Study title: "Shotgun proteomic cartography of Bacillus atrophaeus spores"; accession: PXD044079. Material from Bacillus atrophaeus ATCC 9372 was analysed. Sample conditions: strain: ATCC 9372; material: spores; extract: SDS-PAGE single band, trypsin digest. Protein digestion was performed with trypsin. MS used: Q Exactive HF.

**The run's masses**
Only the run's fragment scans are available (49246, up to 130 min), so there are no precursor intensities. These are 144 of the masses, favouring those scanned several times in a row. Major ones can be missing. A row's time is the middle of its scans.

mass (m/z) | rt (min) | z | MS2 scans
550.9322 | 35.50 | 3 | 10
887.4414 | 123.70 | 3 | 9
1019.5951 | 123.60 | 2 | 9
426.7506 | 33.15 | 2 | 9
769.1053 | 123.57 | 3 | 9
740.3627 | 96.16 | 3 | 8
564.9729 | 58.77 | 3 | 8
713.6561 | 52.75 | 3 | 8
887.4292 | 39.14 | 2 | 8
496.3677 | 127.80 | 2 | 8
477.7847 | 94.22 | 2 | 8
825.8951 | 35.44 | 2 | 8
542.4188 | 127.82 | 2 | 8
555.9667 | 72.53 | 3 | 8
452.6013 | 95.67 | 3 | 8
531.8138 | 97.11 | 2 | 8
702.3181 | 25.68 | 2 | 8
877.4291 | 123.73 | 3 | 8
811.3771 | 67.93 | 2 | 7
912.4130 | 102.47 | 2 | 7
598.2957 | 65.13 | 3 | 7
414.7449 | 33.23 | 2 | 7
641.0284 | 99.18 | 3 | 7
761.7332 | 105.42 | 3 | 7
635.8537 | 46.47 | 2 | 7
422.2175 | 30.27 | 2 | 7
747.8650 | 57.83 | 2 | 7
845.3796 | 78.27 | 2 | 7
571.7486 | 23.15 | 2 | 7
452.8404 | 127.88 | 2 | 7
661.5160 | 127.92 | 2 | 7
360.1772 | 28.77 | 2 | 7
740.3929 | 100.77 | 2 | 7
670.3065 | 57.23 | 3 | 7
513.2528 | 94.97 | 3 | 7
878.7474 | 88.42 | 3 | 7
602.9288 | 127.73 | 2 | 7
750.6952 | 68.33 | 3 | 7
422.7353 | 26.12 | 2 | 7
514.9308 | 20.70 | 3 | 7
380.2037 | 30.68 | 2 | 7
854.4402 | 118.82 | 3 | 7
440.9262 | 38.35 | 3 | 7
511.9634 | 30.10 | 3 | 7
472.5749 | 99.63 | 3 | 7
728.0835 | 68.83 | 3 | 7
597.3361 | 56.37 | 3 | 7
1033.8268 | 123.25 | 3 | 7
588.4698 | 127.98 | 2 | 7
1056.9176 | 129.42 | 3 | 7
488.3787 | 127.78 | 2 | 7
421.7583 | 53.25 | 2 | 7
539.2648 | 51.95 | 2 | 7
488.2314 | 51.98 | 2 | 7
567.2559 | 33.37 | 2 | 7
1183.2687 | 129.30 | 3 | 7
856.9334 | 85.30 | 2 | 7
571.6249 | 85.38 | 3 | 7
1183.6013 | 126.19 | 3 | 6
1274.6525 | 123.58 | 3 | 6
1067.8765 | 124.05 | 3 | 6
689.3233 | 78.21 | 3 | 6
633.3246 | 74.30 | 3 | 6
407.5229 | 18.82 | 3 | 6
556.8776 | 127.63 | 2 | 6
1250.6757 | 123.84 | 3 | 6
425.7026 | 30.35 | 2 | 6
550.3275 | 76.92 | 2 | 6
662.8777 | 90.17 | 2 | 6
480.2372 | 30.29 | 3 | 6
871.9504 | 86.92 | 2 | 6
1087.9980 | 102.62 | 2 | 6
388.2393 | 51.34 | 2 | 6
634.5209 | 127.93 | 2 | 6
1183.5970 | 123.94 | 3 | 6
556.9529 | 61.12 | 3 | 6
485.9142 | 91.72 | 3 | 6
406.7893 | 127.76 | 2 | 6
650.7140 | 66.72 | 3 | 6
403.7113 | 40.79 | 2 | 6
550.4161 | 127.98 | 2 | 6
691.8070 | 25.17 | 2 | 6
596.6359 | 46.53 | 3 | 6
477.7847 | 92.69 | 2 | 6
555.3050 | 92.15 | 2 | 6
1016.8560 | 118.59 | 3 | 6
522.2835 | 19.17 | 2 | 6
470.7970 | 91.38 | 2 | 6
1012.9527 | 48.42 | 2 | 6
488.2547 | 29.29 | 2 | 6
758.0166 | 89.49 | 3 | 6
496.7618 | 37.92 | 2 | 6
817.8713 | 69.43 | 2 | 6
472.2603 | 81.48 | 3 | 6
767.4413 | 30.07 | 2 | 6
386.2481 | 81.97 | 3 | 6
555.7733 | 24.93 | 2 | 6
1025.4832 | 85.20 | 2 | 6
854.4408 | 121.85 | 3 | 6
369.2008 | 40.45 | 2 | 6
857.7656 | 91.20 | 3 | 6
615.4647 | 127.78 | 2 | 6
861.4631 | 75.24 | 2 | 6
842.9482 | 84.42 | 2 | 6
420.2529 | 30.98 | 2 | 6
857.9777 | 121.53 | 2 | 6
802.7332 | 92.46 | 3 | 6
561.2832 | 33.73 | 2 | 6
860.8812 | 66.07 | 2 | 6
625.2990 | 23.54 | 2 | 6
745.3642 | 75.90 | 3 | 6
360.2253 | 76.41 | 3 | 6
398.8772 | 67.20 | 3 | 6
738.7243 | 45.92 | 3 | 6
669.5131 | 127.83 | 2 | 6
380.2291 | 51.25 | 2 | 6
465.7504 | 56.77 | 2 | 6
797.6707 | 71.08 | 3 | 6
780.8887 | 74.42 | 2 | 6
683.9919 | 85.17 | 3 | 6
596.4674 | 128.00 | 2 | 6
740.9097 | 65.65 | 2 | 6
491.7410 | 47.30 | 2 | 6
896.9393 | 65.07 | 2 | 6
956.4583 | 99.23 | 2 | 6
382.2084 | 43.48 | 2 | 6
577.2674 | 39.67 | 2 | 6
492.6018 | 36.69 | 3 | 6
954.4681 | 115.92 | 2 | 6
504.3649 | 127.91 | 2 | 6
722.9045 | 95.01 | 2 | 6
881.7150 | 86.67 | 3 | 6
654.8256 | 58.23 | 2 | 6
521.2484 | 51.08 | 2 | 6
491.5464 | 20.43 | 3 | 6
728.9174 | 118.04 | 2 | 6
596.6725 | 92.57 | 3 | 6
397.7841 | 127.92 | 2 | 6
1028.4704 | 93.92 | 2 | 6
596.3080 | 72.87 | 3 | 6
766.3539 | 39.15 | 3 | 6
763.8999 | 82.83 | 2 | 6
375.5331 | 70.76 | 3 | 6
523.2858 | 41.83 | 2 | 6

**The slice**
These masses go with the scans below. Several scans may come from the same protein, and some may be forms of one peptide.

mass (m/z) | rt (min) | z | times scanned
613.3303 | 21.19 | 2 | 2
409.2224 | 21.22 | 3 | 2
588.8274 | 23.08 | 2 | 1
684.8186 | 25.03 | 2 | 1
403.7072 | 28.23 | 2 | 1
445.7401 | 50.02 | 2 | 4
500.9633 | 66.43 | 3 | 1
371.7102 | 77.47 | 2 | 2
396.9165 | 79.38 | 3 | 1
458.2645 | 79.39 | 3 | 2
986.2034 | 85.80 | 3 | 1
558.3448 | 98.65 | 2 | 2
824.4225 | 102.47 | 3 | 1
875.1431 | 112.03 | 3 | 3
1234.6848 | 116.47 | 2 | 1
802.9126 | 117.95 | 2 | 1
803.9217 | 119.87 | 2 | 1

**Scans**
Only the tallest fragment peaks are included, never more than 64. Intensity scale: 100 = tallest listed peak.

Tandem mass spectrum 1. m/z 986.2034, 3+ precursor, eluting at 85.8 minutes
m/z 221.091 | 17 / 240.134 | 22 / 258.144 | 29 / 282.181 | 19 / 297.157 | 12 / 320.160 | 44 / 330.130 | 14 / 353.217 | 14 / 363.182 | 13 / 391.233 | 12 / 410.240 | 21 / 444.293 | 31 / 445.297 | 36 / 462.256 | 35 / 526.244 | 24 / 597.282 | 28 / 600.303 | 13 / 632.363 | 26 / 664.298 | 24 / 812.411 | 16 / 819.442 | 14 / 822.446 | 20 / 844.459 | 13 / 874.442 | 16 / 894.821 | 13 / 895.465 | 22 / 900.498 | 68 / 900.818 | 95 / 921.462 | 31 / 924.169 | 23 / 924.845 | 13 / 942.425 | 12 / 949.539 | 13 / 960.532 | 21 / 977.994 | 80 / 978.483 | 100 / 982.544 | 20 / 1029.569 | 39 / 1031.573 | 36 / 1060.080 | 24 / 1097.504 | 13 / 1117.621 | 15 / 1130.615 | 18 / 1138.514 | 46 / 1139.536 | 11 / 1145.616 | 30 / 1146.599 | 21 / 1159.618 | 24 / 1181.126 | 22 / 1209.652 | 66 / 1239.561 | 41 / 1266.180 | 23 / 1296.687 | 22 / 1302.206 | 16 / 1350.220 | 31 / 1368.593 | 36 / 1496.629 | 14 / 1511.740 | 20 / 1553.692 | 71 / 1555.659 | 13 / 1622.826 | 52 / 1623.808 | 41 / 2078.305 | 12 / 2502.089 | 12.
Ion assignments:
819.442  y8+
1029.569  y10+ +PI
1130.615  y11+ +T
1622.826  y15+
1031.573  y19++
1060.080  y20++ +G
1145.616  y22++ +GN
1181.126  y23++ +A
1209.652  y24++ +G
1266.180  y25++ +L
1350.220  y27++ +PA
924.169  y28+++ +A
258.144  b3+ +SVA
895.465  b11+
240.134  b3-H2O+
282.181  internal PAL
353.217  internal APAL
410.240  internal PALGA
Sequence: SVAPALGAGNGVVLKPHEETPIC[+57.0215]GGTLIAK
Conf.: strong, 90%
Source protein: Aldehyde dehydrogenase (BATR1942_01265, A0ABM5LTM7)

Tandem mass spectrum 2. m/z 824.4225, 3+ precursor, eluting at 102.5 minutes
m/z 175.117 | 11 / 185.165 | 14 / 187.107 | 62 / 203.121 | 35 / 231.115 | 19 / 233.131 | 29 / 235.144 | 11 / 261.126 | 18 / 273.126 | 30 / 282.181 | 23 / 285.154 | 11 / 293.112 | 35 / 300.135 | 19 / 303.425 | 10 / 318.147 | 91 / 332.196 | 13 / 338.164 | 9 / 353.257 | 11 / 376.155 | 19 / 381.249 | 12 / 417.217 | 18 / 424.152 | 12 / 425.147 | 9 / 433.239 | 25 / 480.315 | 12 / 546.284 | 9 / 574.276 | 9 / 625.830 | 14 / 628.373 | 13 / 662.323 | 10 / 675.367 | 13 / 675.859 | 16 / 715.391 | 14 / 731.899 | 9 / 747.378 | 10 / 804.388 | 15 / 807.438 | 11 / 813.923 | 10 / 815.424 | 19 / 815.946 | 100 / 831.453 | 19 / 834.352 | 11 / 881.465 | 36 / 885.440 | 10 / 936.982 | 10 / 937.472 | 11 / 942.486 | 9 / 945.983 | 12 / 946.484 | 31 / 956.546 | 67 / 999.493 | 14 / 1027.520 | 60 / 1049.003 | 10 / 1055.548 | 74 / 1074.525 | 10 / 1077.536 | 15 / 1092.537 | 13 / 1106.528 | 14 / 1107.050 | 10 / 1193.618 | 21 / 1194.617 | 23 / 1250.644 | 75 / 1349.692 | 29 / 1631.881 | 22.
Ion assignments:
332.196  y3+ +NAK
433.239  y4+ +T
831.453  y8+
1193.618  y11+ +PHQ
1250.644  y12+ +G
625.830  y12++
1349.692  y13+ +V
675.367  y13++
731.899  y14++ +L
815.946  y16++ +PA
881.465  y17++ +M
945.983  y18++ +E
1027.520  y19++ +Y
187.107  b2+ +SV
318.147  b3+ +M
417.217  b4+ +V
628.373  y6-NH3+
942.486  y9-NH3+
807.438  y16-NH3++
936.982  y18-H2O++
937.472  y18-NH3++
300.135  b3-H2O+
203.121  internal VM-CO
231.115  internal VM
282.181  internal PAL
293.112  internal YE
381.249  internal PALV
424.152  internal YEM
662.323  internal PHQGEL
946.484  y18++ iso1
1194.617  y11+ iso1
Sequence: SVMVYEMPALVGPHQGELVTNAK isolated at M+1
Conf.: very strong, 99%
Source protein: Cytochrome c synthesis protein (BATR1942_09445, A0ABM5LYQ5)

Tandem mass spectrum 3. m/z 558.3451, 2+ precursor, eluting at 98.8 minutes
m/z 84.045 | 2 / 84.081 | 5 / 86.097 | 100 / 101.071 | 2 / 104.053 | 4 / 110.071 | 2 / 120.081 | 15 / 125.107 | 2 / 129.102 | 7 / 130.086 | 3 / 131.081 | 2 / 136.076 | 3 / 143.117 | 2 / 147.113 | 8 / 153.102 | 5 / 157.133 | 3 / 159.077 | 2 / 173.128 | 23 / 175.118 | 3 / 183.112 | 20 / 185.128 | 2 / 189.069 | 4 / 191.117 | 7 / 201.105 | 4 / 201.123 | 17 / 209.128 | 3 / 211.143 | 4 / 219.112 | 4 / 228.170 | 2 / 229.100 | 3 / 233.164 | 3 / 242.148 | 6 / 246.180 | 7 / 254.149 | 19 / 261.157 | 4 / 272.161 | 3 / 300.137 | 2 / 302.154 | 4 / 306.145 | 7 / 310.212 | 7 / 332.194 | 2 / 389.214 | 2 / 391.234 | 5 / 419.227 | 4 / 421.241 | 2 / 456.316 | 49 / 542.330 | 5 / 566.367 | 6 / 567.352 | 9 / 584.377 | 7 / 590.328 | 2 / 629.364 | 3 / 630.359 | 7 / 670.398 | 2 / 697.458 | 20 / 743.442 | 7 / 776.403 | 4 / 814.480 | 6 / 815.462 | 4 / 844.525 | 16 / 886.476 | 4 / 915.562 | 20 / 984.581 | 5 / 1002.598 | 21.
Ion assignments:
147.113  y1+ +K
246.180  y2+ +V
456.316  y4+ +PL
584.377  y5+ +Q
697.458  y6+ +L
844.525  y7+ +F
915.562  y8+ +A
1002.598  y9+ +S
201.123  b2+ +IS
272.161  b3+ +A
419.227  b4+ +F
129.102  y1-H2O+
130.086  y1-NH3+
228.170  y2-H2O+
567.352  y5-NH3+
984.581  y9-H2O+
183.112  b2-H2O+
254.149  b3-H2O+
173.128  a2+
391.234  a4+
131.081  internal SA-CO
159.077  internal SA
191.117  internal AF-CO
211.143  internal PL
219.112  internal AF
233.164  internal FL-CO
242.148  internal LQ
261.157  internal FL
306.145  internal SAF
310.212  internal PLV
332.194  internal AFL
389.214  internal FLQ
84.045  immonium Q-NH3
84.081  immonium K-NH3
86.097  immonium L/I
101.071  immonium Q
120.081  immonium F
Sequence: ISAFLQPLVK
Conf.: very strong, 99%
Source protein: Cytochrome c synthesis protein (BATR1942_09445, A0ABM5LYQ5)
Apparently also in the isolation window: MGLAINELVR [z=2] - y1+ 175.118, b2+ 189.069, b3+ 302.154, y5+ 630.359, y6+ 743.442, y7+ 814.480

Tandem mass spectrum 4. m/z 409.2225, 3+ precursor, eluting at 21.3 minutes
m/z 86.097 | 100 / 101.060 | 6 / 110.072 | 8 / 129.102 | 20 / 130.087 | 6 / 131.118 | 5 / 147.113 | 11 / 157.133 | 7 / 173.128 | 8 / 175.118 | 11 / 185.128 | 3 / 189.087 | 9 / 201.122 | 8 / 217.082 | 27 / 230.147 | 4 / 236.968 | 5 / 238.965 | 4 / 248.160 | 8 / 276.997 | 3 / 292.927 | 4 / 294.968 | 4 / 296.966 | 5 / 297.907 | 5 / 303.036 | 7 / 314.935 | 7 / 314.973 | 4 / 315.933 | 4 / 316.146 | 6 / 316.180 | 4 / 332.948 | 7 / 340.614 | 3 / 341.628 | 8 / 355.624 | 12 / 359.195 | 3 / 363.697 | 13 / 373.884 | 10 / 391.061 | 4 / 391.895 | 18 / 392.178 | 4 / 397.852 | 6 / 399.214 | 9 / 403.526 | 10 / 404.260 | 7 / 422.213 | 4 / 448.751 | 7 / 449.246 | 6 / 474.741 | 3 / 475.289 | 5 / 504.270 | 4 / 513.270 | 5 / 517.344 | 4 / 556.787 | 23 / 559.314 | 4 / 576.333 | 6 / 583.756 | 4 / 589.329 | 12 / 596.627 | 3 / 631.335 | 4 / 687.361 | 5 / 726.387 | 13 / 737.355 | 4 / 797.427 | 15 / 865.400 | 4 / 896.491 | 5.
Ion assignments:
147.113  y1+ +K
248.160  y2+ +T
475.289  y4+ +VQ
589.329  y5+ +N
726.387  y6+ +H
363.697  y6++
797.427  y7+ +A
399.214  y7++
896.491  y8+ +V
448.751  y8++
513.270  y9++ +E
556.787  y10++ +S
201.122  b2+ +IS
129.102  y1-H2O+
130.087  y1-NH3+
230.147  y2-H2O+
359.195  y3-NH3+
504.270  y9-H2O++
173.128  a2+
189.087  internal SE-CO
217.082  internal SE
422.213  internal VAHN
86.097  immonium L/I
110.072  immonium H
Sequence: ISEVAHNVQTK
Conf.: very strong, 99%
Source protein: YloU (BATR1942_05710, A0ABM5LWK9)

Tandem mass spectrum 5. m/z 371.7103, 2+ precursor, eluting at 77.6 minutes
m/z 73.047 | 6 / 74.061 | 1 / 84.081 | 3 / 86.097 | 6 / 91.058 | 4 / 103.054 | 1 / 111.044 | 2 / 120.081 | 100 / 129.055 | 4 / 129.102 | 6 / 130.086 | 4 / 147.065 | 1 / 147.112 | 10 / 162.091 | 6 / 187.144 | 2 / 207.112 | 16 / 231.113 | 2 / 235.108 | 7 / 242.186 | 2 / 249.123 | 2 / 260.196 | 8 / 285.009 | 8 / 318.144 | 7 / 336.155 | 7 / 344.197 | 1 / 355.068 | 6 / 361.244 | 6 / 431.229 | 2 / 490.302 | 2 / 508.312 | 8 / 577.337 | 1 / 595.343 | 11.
Ion assignments: -
Sequence: no reliable match

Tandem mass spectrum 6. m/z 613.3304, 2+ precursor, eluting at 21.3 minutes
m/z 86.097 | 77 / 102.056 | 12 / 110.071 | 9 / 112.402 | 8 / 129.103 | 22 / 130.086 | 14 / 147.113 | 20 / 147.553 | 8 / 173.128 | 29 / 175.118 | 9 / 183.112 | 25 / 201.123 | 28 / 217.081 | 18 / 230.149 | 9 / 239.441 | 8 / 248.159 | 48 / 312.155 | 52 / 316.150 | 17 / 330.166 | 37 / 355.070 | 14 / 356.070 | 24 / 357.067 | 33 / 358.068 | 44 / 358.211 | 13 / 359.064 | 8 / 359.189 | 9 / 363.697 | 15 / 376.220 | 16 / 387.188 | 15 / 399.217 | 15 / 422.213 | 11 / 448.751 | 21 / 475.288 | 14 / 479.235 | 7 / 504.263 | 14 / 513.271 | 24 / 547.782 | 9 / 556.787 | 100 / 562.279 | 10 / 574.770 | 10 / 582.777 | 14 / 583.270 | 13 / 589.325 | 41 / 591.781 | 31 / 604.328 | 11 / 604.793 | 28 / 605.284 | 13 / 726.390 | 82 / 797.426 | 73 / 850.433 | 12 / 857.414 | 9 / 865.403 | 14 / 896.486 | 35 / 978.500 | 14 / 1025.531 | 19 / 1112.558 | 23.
The same neutral mass as scan 4, at another charge and at about the same time. Recurring here: that scan's y6+, y6++, y7+, y7++, y8+, y8++, y9++ and y10++.
Ion assignments:
147.113  y1+ +K
248.159  y2+ +T
376.220  y3+ +Q
475.288  y4+ +V
589.325  y5+ +N
726.390  y6+ +H
363.697  y6++
797.426  y7+ +A
399.217  y7++
896.486  y8+ +V
448.751  y8++
1025.531  y9+ +E
513.271  y9++
1112.558  y10+ +S
556.787  y10++
201.123  b2+ +IS
330.166  b3+ +E
850.433  b8+
978.500  b9+ +Q
129.103  y1-H2O+
130.086  y1-NH3+
230.149  y2-H2O+
358.211  y3-H2O+
359.189  y3-NH3+
504.263  y9-H2O++
547.782  y10-H2O++
183.112  b2-H2O+
312.155  b3-H2O+
173.128  a2+
604.328  prec-H2O++
217.081  internal SE
316.150  internal SEV
387.188  internal SEVA
422.213  internal VAHN
479.235  internal HNVQ
86.097  immonium L/I
102.056  immonium E
110.071  immonium H
Sequence: ISEVAHNVQTK
Conf.: very strong, 99%
Source protein: YloU (BATR1942_05710, A0ABM5LWK9)

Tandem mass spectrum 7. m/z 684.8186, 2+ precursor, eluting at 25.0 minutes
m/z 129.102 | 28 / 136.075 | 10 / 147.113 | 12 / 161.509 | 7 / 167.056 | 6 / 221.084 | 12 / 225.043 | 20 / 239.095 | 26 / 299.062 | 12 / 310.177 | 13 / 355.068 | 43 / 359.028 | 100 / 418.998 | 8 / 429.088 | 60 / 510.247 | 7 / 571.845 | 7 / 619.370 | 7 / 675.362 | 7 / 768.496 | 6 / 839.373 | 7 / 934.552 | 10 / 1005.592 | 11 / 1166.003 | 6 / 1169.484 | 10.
Ion assignments:
147.113  y1+ +K
310.177  y2+ +Y
510.247  y4+ +EA
839.373  y7+ +DVD
1169.484  y10+ +NTD
129.102  y1-H2O+
136.075  immonium Y
Sequence: KANTDDVDEAYK
Conf.: strong, 90%
Source protein: Aldehyde dehydrogenase (BATR1942_01265, A0ABM5LTM7)

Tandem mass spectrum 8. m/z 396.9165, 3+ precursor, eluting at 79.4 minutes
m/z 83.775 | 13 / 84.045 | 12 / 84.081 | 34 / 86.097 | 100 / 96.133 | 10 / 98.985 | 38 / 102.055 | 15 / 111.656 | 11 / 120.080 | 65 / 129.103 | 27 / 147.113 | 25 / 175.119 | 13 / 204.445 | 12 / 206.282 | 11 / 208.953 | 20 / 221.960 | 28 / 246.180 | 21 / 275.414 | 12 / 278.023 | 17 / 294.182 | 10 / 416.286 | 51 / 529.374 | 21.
Ion assignments:
147.113  y1+ +K
246.180  y2+ +V
416.286  y4+ +GL
529.374  y5+ +I
129.103  y1-H2O+
84.045  immonium E-H2O
84.081  immonium K-NH3
86.097  immonium L/I
102.055  immonium E
120.080  immonium F
Sequence: LKAAFEIGLVK
Conf.: strong, 85%
Other candidates: other, very weak, 15%
Source protein: Aldehyde dehydrogenase (BATR1942_01265, A0ABM5LTM7)

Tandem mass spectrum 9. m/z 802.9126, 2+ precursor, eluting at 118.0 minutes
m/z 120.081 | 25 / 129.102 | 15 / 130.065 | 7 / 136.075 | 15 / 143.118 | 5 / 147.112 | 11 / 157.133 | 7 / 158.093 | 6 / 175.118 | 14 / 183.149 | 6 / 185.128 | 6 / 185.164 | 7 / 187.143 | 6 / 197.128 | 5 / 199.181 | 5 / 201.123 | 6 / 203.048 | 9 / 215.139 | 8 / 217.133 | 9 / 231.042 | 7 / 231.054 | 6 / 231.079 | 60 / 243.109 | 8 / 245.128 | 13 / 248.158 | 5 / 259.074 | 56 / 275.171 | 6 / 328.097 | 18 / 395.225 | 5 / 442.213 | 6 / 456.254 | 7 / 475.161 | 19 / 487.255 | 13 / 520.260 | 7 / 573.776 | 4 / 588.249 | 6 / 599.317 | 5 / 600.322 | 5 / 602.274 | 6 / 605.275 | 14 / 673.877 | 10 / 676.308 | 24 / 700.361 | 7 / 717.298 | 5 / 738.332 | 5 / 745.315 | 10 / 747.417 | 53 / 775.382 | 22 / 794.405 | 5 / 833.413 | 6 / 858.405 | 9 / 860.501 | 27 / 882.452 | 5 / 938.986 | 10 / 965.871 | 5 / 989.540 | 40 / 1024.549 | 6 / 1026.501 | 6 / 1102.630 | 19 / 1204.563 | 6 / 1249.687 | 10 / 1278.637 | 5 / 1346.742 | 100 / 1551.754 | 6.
Ion assignments:
175.118  y1+ +R
747.417  y7+
860.501  y8+ +L
989.540  y9+ +E
1102.630  y10+ +I
1249.687  y11+ +F
1346.742  y12+ +P
673.877  y12++
259.074  b2+ +M[+15.9949]E[-18.0106]
745.315  b6+
858.405  b7+ +L
1026.501  b9+ +PA
158.093  y1-NH3+
231.079  a2+
794.405  prec-NH3++
157.133  internal AI-CO
185.128  internal AI
217.133  internal PF-CO
245.128  internal PF
487.255  internal PFIE
120.081  immonium F
Sequence: M[+15.9949]E[-18.0106]PFIELPAIFSGR
Conf.: strong, 90%
Source protein: Cytochrome c synthesis protein (BATR1942_09445, A0ABM5LYQ5)

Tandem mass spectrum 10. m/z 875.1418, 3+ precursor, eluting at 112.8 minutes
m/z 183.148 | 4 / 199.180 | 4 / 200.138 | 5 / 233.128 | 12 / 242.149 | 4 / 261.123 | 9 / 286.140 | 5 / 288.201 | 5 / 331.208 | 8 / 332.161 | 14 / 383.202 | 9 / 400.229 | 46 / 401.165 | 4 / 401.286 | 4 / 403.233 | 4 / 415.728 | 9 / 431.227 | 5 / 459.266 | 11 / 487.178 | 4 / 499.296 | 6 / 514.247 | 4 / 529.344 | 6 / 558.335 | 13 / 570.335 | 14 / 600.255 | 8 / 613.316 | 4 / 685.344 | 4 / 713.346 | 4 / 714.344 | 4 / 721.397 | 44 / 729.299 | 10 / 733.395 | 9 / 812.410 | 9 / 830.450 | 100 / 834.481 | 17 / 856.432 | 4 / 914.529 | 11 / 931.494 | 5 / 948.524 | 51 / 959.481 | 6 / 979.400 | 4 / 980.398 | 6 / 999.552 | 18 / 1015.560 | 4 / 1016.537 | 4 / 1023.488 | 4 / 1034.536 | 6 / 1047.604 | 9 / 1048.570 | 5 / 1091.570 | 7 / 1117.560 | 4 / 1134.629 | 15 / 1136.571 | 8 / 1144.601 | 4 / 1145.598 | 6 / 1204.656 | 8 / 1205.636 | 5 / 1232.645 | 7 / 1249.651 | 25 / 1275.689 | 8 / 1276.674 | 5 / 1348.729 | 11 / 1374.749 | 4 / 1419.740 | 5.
Ion assignments:
331.208  y3+ +GVR
459.266  y4+ +Q
558.335  y5+ +V
721.397  y6+ +Y
834.481  y7+ +I
948.524  y8+ +N
1134.629  y10+ +SV
1249.651  y11+ +D
1348.729  y12+ +V
1091.570  b10+
1204.656  b11+ +L
1275.689  b12+ +A
1374.749  b13+ +V
931.494  y8-NH3+
1016.537  b9-H2O+
242.149  internal GLA
286.140  internal AVD
Sequence: VKYTVDQTVGLAVDSVNIYVQGVR
Conf.: very strong, 99%
Source protein: YloU (BATR1942_05710, A0ABM5LWK9)
Apparently also in the isolation window: AQDGDILVAGGMESMSNIPYAVPAGR [z=3] - y4+ 400.229, b5+ 487.178, y5+ 499.296, y6+ 570.335, b7+ 713.346, y7+ 733.395, b8+ 812.410, y8+ 830.450, y11+ 1144.601

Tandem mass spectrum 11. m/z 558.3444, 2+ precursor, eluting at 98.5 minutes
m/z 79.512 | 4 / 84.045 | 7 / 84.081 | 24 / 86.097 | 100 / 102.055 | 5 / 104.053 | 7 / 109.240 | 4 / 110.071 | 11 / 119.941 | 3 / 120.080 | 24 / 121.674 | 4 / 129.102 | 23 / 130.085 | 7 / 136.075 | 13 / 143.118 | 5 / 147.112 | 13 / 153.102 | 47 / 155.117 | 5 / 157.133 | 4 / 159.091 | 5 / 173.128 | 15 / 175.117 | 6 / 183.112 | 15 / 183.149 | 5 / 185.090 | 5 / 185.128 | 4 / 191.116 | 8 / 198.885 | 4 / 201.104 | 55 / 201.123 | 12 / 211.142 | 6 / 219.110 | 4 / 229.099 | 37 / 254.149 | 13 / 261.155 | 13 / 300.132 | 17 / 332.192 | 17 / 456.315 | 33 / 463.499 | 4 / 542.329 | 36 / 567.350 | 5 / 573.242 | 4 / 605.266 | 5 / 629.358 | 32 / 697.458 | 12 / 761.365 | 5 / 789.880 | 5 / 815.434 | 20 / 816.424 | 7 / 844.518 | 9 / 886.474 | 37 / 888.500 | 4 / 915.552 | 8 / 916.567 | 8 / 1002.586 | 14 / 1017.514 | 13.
Same precursor as scan 3 and at about the same time. Shared peaks include that scan's b2+, y1+, y4+, y6+, y7+, y8+ and y9+.
Ion assignments:
147.112  y1+ +K
456.315  y4+ +PLV
697.458  y6+ +LQ
844.518  y7+ +F
915.552  y8+ +A
1002.586  y9+ +S
201.123  b2+ +IS
129.102  y1-H2O+
130.085  y1-NH3+
567.350  y5-NH3+
183.112  b2-H2O+
254.149  b3-H2O+
173.128  a2+
332.192  internal AFL
84.045  immonium Q-NH3
84.081  immonium K-NH3
86.097  immonium L/I
120.080  immonium F
Sequence: ISAFLQPLVK
Conf.: very strong, 99%
Source protein: Cytochrome c synthesis protein (BATR1942_09445, A0ABM5LYQ5)

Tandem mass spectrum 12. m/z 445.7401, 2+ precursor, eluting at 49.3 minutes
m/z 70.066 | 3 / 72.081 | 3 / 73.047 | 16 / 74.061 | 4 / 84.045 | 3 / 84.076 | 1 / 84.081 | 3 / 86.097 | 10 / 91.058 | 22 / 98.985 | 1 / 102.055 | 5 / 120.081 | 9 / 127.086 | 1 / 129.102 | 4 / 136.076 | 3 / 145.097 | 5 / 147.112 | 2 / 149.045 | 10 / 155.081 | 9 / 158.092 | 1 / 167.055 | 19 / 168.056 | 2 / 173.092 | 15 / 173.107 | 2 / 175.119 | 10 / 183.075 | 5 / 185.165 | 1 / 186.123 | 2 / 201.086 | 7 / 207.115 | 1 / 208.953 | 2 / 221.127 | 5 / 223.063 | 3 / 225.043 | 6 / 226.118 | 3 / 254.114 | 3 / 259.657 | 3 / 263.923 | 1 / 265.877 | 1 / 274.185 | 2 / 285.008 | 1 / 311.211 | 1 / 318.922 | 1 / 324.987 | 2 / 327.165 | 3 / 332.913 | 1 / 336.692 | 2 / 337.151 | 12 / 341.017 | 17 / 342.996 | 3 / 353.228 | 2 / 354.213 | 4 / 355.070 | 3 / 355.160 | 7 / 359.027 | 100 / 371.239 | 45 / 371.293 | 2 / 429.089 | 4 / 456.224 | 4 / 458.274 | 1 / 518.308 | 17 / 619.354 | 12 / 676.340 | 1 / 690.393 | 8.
Ion assignments:
175.119  y1+ +R
274.185  y2+ +V
371.239  y3+ +P
518.308  y4+ +F
259.657  y4++
619.354  y5+ +T
690.393  y6+ +A
201.086  b2+ +EA
158.092  y1-NH3+
353.228  y3-H2O+
354.213  y3-NH3+
336.692  y6-H2O++
183.075  b2-H2O+
254.114  b3-H2O+
355.160  b4-H2O+
102.055  a1+
173.092  a2+
70.066  immonium P
72.081  immonium V
74.061  immonium T
84.045  immonium E-H2O
120.081  immonium F
Sequence: EAATFPVR
Conf.: very strong, 99%
Source protein: Aldehyde dehydrogenase (BATR1942_01265, A0ABM5LTM7)

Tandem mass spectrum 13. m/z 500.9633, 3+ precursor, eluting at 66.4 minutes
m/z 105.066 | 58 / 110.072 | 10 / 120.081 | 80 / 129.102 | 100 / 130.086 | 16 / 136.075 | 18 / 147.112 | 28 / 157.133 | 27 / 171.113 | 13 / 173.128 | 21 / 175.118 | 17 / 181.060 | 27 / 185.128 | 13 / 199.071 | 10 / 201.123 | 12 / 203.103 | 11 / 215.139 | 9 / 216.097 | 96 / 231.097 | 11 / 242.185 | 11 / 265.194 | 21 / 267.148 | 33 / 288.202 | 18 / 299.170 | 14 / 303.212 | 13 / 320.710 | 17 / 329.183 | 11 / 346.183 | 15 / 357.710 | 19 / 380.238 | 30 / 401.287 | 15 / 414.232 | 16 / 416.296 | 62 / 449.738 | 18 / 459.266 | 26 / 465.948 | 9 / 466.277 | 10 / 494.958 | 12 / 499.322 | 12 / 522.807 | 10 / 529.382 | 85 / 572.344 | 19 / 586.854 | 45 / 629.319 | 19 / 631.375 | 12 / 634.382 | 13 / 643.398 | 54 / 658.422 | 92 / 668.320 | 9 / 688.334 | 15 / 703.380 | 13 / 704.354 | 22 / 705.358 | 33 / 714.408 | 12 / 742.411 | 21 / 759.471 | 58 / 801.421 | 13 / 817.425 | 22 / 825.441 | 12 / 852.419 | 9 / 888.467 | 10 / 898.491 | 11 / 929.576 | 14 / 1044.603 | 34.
Ion assignments:
147.112  y1+ +K
303.212  y2+ +R
416.296  y3+ +L
529.382  y4+ +I
265.194  y4++
658.422  y5+ +E
759.471  y6+ +T
380.238  y6++
929.576  y8+ +GL
1044.603  y9+ +D
522.807  y9++
586.854  y10++ +K
643.398  y11++ +I
216.097  b2+ +SQ
329.183  b3+ +I
629.319  b6+ +KDG
742.411  b7+ +L
129.102  y1-H2O+
130.086  y1-NH3+
320.710  y5-H2O++
634.382  y11-H2O++
199.071  b2-NH3+
825.441  b8-H2O+
714.408  a7+
494.958  prec-H2O+++
171.113  internal GL
203.103  internal TE-CO
215.139  internal LT
231.097  internal TE
242.185  internal IK
414.232  internal IKDG
Sequence: SQIKDGLTEILRK
Conf.: very strong, 99%
Source protein: YloU (BATR1942_05710, A0ABM5LWK9)

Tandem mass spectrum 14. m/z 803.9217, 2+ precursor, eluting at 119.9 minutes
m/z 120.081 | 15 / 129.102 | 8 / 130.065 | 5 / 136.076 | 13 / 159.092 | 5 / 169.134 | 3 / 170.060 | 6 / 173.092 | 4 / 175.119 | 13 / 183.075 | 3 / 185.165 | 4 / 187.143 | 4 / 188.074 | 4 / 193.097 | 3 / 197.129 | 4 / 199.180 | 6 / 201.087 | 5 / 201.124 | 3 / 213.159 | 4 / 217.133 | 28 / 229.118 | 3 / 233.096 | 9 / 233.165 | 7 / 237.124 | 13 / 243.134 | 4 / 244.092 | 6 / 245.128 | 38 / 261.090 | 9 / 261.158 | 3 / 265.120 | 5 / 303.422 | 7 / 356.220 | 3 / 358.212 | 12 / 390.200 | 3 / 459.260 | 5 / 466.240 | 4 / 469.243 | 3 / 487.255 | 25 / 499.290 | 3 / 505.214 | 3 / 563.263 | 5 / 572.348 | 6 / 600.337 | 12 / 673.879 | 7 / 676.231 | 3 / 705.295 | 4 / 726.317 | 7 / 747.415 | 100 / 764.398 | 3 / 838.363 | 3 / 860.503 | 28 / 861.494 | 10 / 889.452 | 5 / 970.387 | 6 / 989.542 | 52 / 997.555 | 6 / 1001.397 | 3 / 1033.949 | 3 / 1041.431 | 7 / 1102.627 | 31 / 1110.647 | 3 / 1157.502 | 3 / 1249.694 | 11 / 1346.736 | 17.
Relative to scan 9, the neutral mass is about 2.02 Da heavier. The peaks in common include that scan's y1+, y7+, y8+, y9+, y10+, y11+, y12+ and y12++. Moved by the same mass: scan 9's b2+ to 261.090.
Ion assignments:
175.119  y1+ +R
466.240  y4+ +FSG
747.415  y7+ +PAI
860.503  y8+ +L
989.542  y9+ +E
1102.627  y10+ +I
1249.694  y11+ +F
1346.736  y12+ +P
673.879  y12++
261.090  b2+ +ME
505.214  b4+ +PF
233.096  a2+
217.133  internal PF-CO
233.165  internal FI-CO
243.134  internal IE
245.128  internal PF
261.158  internal FI
356.220  internal IEL
358.212  internal PFI
390.200  internal FIE
487.255  internal EPFI
600.337  internal PFIEL
120.081  immonium F
Sequence: MEPFIELPAIFSGR
Conf.: very strong, 99%
Source protein: Cytochrome c synthesis protein (BATR1942_09445, A0ABM5LYQ5)

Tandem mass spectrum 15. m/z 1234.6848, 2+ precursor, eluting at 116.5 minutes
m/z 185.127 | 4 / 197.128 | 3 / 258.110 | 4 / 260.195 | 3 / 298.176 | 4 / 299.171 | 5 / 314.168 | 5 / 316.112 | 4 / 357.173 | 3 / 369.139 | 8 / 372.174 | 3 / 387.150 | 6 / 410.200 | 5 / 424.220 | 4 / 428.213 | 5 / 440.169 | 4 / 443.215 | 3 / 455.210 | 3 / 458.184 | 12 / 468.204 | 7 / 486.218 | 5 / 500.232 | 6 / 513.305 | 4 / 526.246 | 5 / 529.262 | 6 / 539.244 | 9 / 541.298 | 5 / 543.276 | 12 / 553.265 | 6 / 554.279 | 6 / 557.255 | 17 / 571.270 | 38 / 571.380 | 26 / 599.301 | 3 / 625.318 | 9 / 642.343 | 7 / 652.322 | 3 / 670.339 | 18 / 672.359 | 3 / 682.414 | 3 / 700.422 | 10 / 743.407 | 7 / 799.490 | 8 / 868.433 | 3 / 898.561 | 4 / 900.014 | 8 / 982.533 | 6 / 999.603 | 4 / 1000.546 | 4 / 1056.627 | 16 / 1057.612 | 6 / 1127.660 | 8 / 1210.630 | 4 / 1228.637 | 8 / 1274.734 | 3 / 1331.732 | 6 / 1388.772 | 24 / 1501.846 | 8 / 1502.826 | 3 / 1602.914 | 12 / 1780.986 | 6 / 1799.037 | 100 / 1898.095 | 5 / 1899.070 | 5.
Ion assignments:
260.195  y2+ +LK
571.380  y5+ +PTI
700.422  y6+ +E
799.490  y7+ +V
898.561  y8+ +V
999.603  y9+ +T
1056.627  y10+ +G
1127.660  y11+ +A
1274.734  y12+ +F
1331.732  y13+ +G
1388.772  y14+ +G
1501.846  y15+ +L
1602.914  y16+ +T
1799.037  y18+ +PV
900.014  y18++
1898.095  y19+ +V
185.127  b2+ +AI
314.168  b3+ +E
443.215  b4+ +E
500.232  b5+ +G
571.270  b6+ +A
670.339  b7+ +V
682.414  y6-H2O+
1780.986  y18-H2O+
553.265  b6-H2O+
652.322  b7-H2O+
543.276  a6+
642.343  a7+
197.128  internal VP
258.110  internal EGA
298.176  internal PVT
316.112  internal EEG
357.173  internal EGAV
372.174  internal IEE
387.150  internal EEGA
Sequence: AIEEGAVPVTLGGFAGTVVEPTILK
Conf.: very strong, 99%
Source protein: Aldehyde dehydrogenase (BATR1942_01265, A0ABM5LTM7)

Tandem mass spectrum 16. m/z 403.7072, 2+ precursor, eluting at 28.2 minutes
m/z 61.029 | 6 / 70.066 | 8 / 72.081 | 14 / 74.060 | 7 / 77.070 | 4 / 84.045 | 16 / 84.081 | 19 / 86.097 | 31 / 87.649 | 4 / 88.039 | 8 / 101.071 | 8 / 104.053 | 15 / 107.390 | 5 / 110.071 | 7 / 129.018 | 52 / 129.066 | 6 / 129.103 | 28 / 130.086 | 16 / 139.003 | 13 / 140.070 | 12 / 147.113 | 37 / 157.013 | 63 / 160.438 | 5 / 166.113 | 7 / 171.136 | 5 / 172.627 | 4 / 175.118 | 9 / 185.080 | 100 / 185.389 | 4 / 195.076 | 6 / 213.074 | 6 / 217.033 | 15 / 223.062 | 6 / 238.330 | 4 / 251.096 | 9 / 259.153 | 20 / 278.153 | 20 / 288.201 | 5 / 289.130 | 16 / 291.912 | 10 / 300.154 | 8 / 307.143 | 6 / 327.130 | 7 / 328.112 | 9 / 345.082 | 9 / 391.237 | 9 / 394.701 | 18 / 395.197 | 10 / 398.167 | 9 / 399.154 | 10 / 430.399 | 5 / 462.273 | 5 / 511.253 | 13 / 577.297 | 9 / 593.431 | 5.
Ion assignments:
147.113  y1+ +K
278.153  y2+ +M
391.237  y3+ +L
462.273  y4+ +A
577.297  y5+ +D
129.103  y1-H2O+
130.086  y1-NH3+
327.130  b3-H2O+
328.112  b3-NH3+
398.167  b4-H2O+
399.154  b4-NH3+
511.253  b5-H2O+
101.071  a1+
394.701  prec-H2O++
395.197  prec-NH3++
300.154  internal DAL
74.060  immonium T
84.045  immonium Q-NH3
84.081  immonium K-NH3
86.097  immonium L/I
88.039  immonium D
104.053  immonium M
Sequence: QTDALMK
Conf.: very strong, 99%
Source protein: Aldehyde dehydrogenase (BATR1942_01265, A0ABM5LTM7)

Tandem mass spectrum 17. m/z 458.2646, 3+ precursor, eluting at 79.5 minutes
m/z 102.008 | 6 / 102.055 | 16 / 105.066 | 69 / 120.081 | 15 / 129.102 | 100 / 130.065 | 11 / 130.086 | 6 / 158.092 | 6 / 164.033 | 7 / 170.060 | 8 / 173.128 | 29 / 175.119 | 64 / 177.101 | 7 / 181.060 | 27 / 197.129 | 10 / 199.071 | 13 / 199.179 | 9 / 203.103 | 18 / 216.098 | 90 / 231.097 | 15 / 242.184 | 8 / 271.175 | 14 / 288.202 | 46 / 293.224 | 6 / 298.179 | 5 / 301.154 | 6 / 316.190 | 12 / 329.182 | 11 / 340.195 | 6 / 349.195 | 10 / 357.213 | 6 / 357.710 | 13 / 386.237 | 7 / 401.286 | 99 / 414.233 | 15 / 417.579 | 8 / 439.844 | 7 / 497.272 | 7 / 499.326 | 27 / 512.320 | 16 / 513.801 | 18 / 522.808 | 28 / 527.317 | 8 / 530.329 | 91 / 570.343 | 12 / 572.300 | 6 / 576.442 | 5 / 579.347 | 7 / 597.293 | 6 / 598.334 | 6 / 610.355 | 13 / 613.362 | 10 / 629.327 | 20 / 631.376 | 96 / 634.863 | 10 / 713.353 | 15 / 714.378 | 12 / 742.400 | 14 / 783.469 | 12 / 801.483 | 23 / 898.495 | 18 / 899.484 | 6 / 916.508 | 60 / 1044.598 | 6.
Compared with scan 13, this peptide measures about 128.10 Da lighter. Shared peaks include that scan's b2+, b3+, b6+ and b7+. Moved by the same mass: scan 13's y2+ to 175.119 (y1+ here), y3+ to 288.202 (y2+ here), y4+ to 401.286 (y3+ here), y5+ to 530.329 (y4+ here), y6+ to 631.376 (y5+ here).
Ion assignments:
175.119  y1+ +R
288.202  y2+ +L
401.286  y3+ +I
530.329  y4+ +E
631.376  y5+ +T
316.190  y5++
801.483  y7+ +GL
916.508  y8+ +D
1044.598  y9+ +K
522.808  y9++
579.347  y10++ +I
216.098  b2+ +SQ
329.182  b3+ +I
572.300  b5+ +KD
629.327  b6+ +G
742.400  b7+ +L
158.092  y1-NH3+
271.175  y2-NH3+
512.320  y4-H2O+
613.362  y5-H2O+
783.469  y7-H2O+
898.495  y8-H2O+
899.484  y8-NH3+
513.801  y9-H2O++
570.343  y10-H2O++
634.863  y11-NH3++
199.071  b2-NH3+
203.103  internal TE-CO
231.097  internal TE
242.184  internal IK
357.213  internal IKD
414.233  internal IKDG
102.055  immonium E
Sequence: SQIKDGLTEILR
Conf.: very strong, 99%
Source protein: YloU (BATR1942_05710, A0ABM5LWK9)

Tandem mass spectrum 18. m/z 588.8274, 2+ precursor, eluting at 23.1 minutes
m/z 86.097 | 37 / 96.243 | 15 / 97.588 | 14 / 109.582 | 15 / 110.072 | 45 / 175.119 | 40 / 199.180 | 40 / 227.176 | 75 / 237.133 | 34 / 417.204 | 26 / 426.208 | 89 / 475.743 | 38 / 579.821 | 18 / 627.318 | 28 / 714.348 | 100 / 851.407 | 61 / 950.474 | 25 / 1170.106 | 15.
Ion assignments:
175.119  y1+ +R
627.318  y5+
714.348  y6+ +S
851.407  y7+ +H
426.208  y7++
950.474  y8+ +V
475.743  y8++
227.176  b2+ +IL
417.204  y7-H2O++
199.180  a2+
579.821  prec-H2O++
237.133  internal VH
86.097  immonium L/I
110.072  immonium H
Sequence: ILVHSSIHDR
Conf.: very strong, 99%
Source protein: Aldehyde dehydrogenase (BATR1942_01265, A0ABM5LTM7)

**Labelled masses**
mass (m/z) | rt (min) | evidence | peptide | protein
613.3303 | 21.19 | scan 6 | ISEVAHNVQTK | YloU (A0ABM5LWK9)
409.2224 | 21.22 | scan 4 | ISEVAHNVQTK | YloU (A0ABM5LWK9)
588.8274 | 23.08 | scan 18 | ILVHSSIHDR | Aldehyde dehydrogenase (A0ABM5LTM7)
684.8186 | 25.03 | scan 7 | KANTDDVDEAYK | Aldehyde dehydrogenase (A0ABM5LTM7)
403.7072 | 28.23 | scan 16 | QTDALMK | Aldehyde dehydrogenase (A0ABM5LTM7)
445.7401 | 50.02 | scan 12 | EAATFPVR | Aldehyde dehydrogenase (A0ABM5LTM7)
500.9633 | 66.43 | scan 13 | SQIKDGLTEILRK | YloU (A0ABM5LWK9)
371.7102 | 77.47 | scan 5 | no label | -
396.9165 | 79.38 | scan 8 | LKAAFEIGLVK | Aldehyde dehydrogenase (A0ABM5LTM7)
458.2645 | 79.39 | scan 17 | SQIKDGLTEILR | YloU (A0ABM5LWK9)
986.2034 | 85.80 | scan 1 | SVAPALGAGNGVVLKPHEETPIC[+57.0215]GGTLIAK | Aldehyde dehydrogenase (A0ABM5LTM7)
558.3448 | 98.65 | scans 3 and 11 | ISAFLQPLVK | Cytochrome c synthesis protein (A0ABM5LYQ5)
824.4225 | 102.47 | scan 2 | SVMVYEMPALVGPHQGELVTNAK isolated at M+1 | Cytochrome c synthesis protein (A0ABM5LYQ5)
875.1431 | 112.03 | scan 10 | VKYTVDQTVGLAVDSVNIYVQGVR | YloU (A0ABM5LWK9)
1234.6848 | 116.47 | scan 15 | AIEEGAVPVTLGGFAGTVVEPTILK | Aldehyde dehydrogenase (A0ABM5LTM7)
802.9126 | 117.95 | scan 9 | M[+15.9949]E[-18.0106]PFIELPAIFSGR | Cytochrome c synthesis protein (A0ABM5LYQ5)
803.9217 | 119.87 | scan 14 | MEPFIELPAIFSGR | Cytochrome c synthesis protein (A0ABM5LYQ5)

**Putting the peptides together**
- Scans 1, 7, 8, 12, 15, 16 and 18: 7 peptides of Aldehyde dehydrogenase (BATR1942_01265, A0ABM5LTM7). These scans cover residues 41-52, 100-110, 115-122, 163-192, 293-302, 334-340 and 345-369 of its 485 residues.
- Scans 2, 3, 9, 11 and 14: 3 peptides of Cytochrome c synthesis protein (BATR1942_09445, A0ABM5LYQ5). These scans cover residues 215-251 and 278-287 of its 391 residues.
- Scans 4, 6, 10, 13 and 17: 4 peptides of YloU (BATR1942_05710, A0ABM5LWK9). These scans cover residues 40-52 and 82-116 of its 120 residues.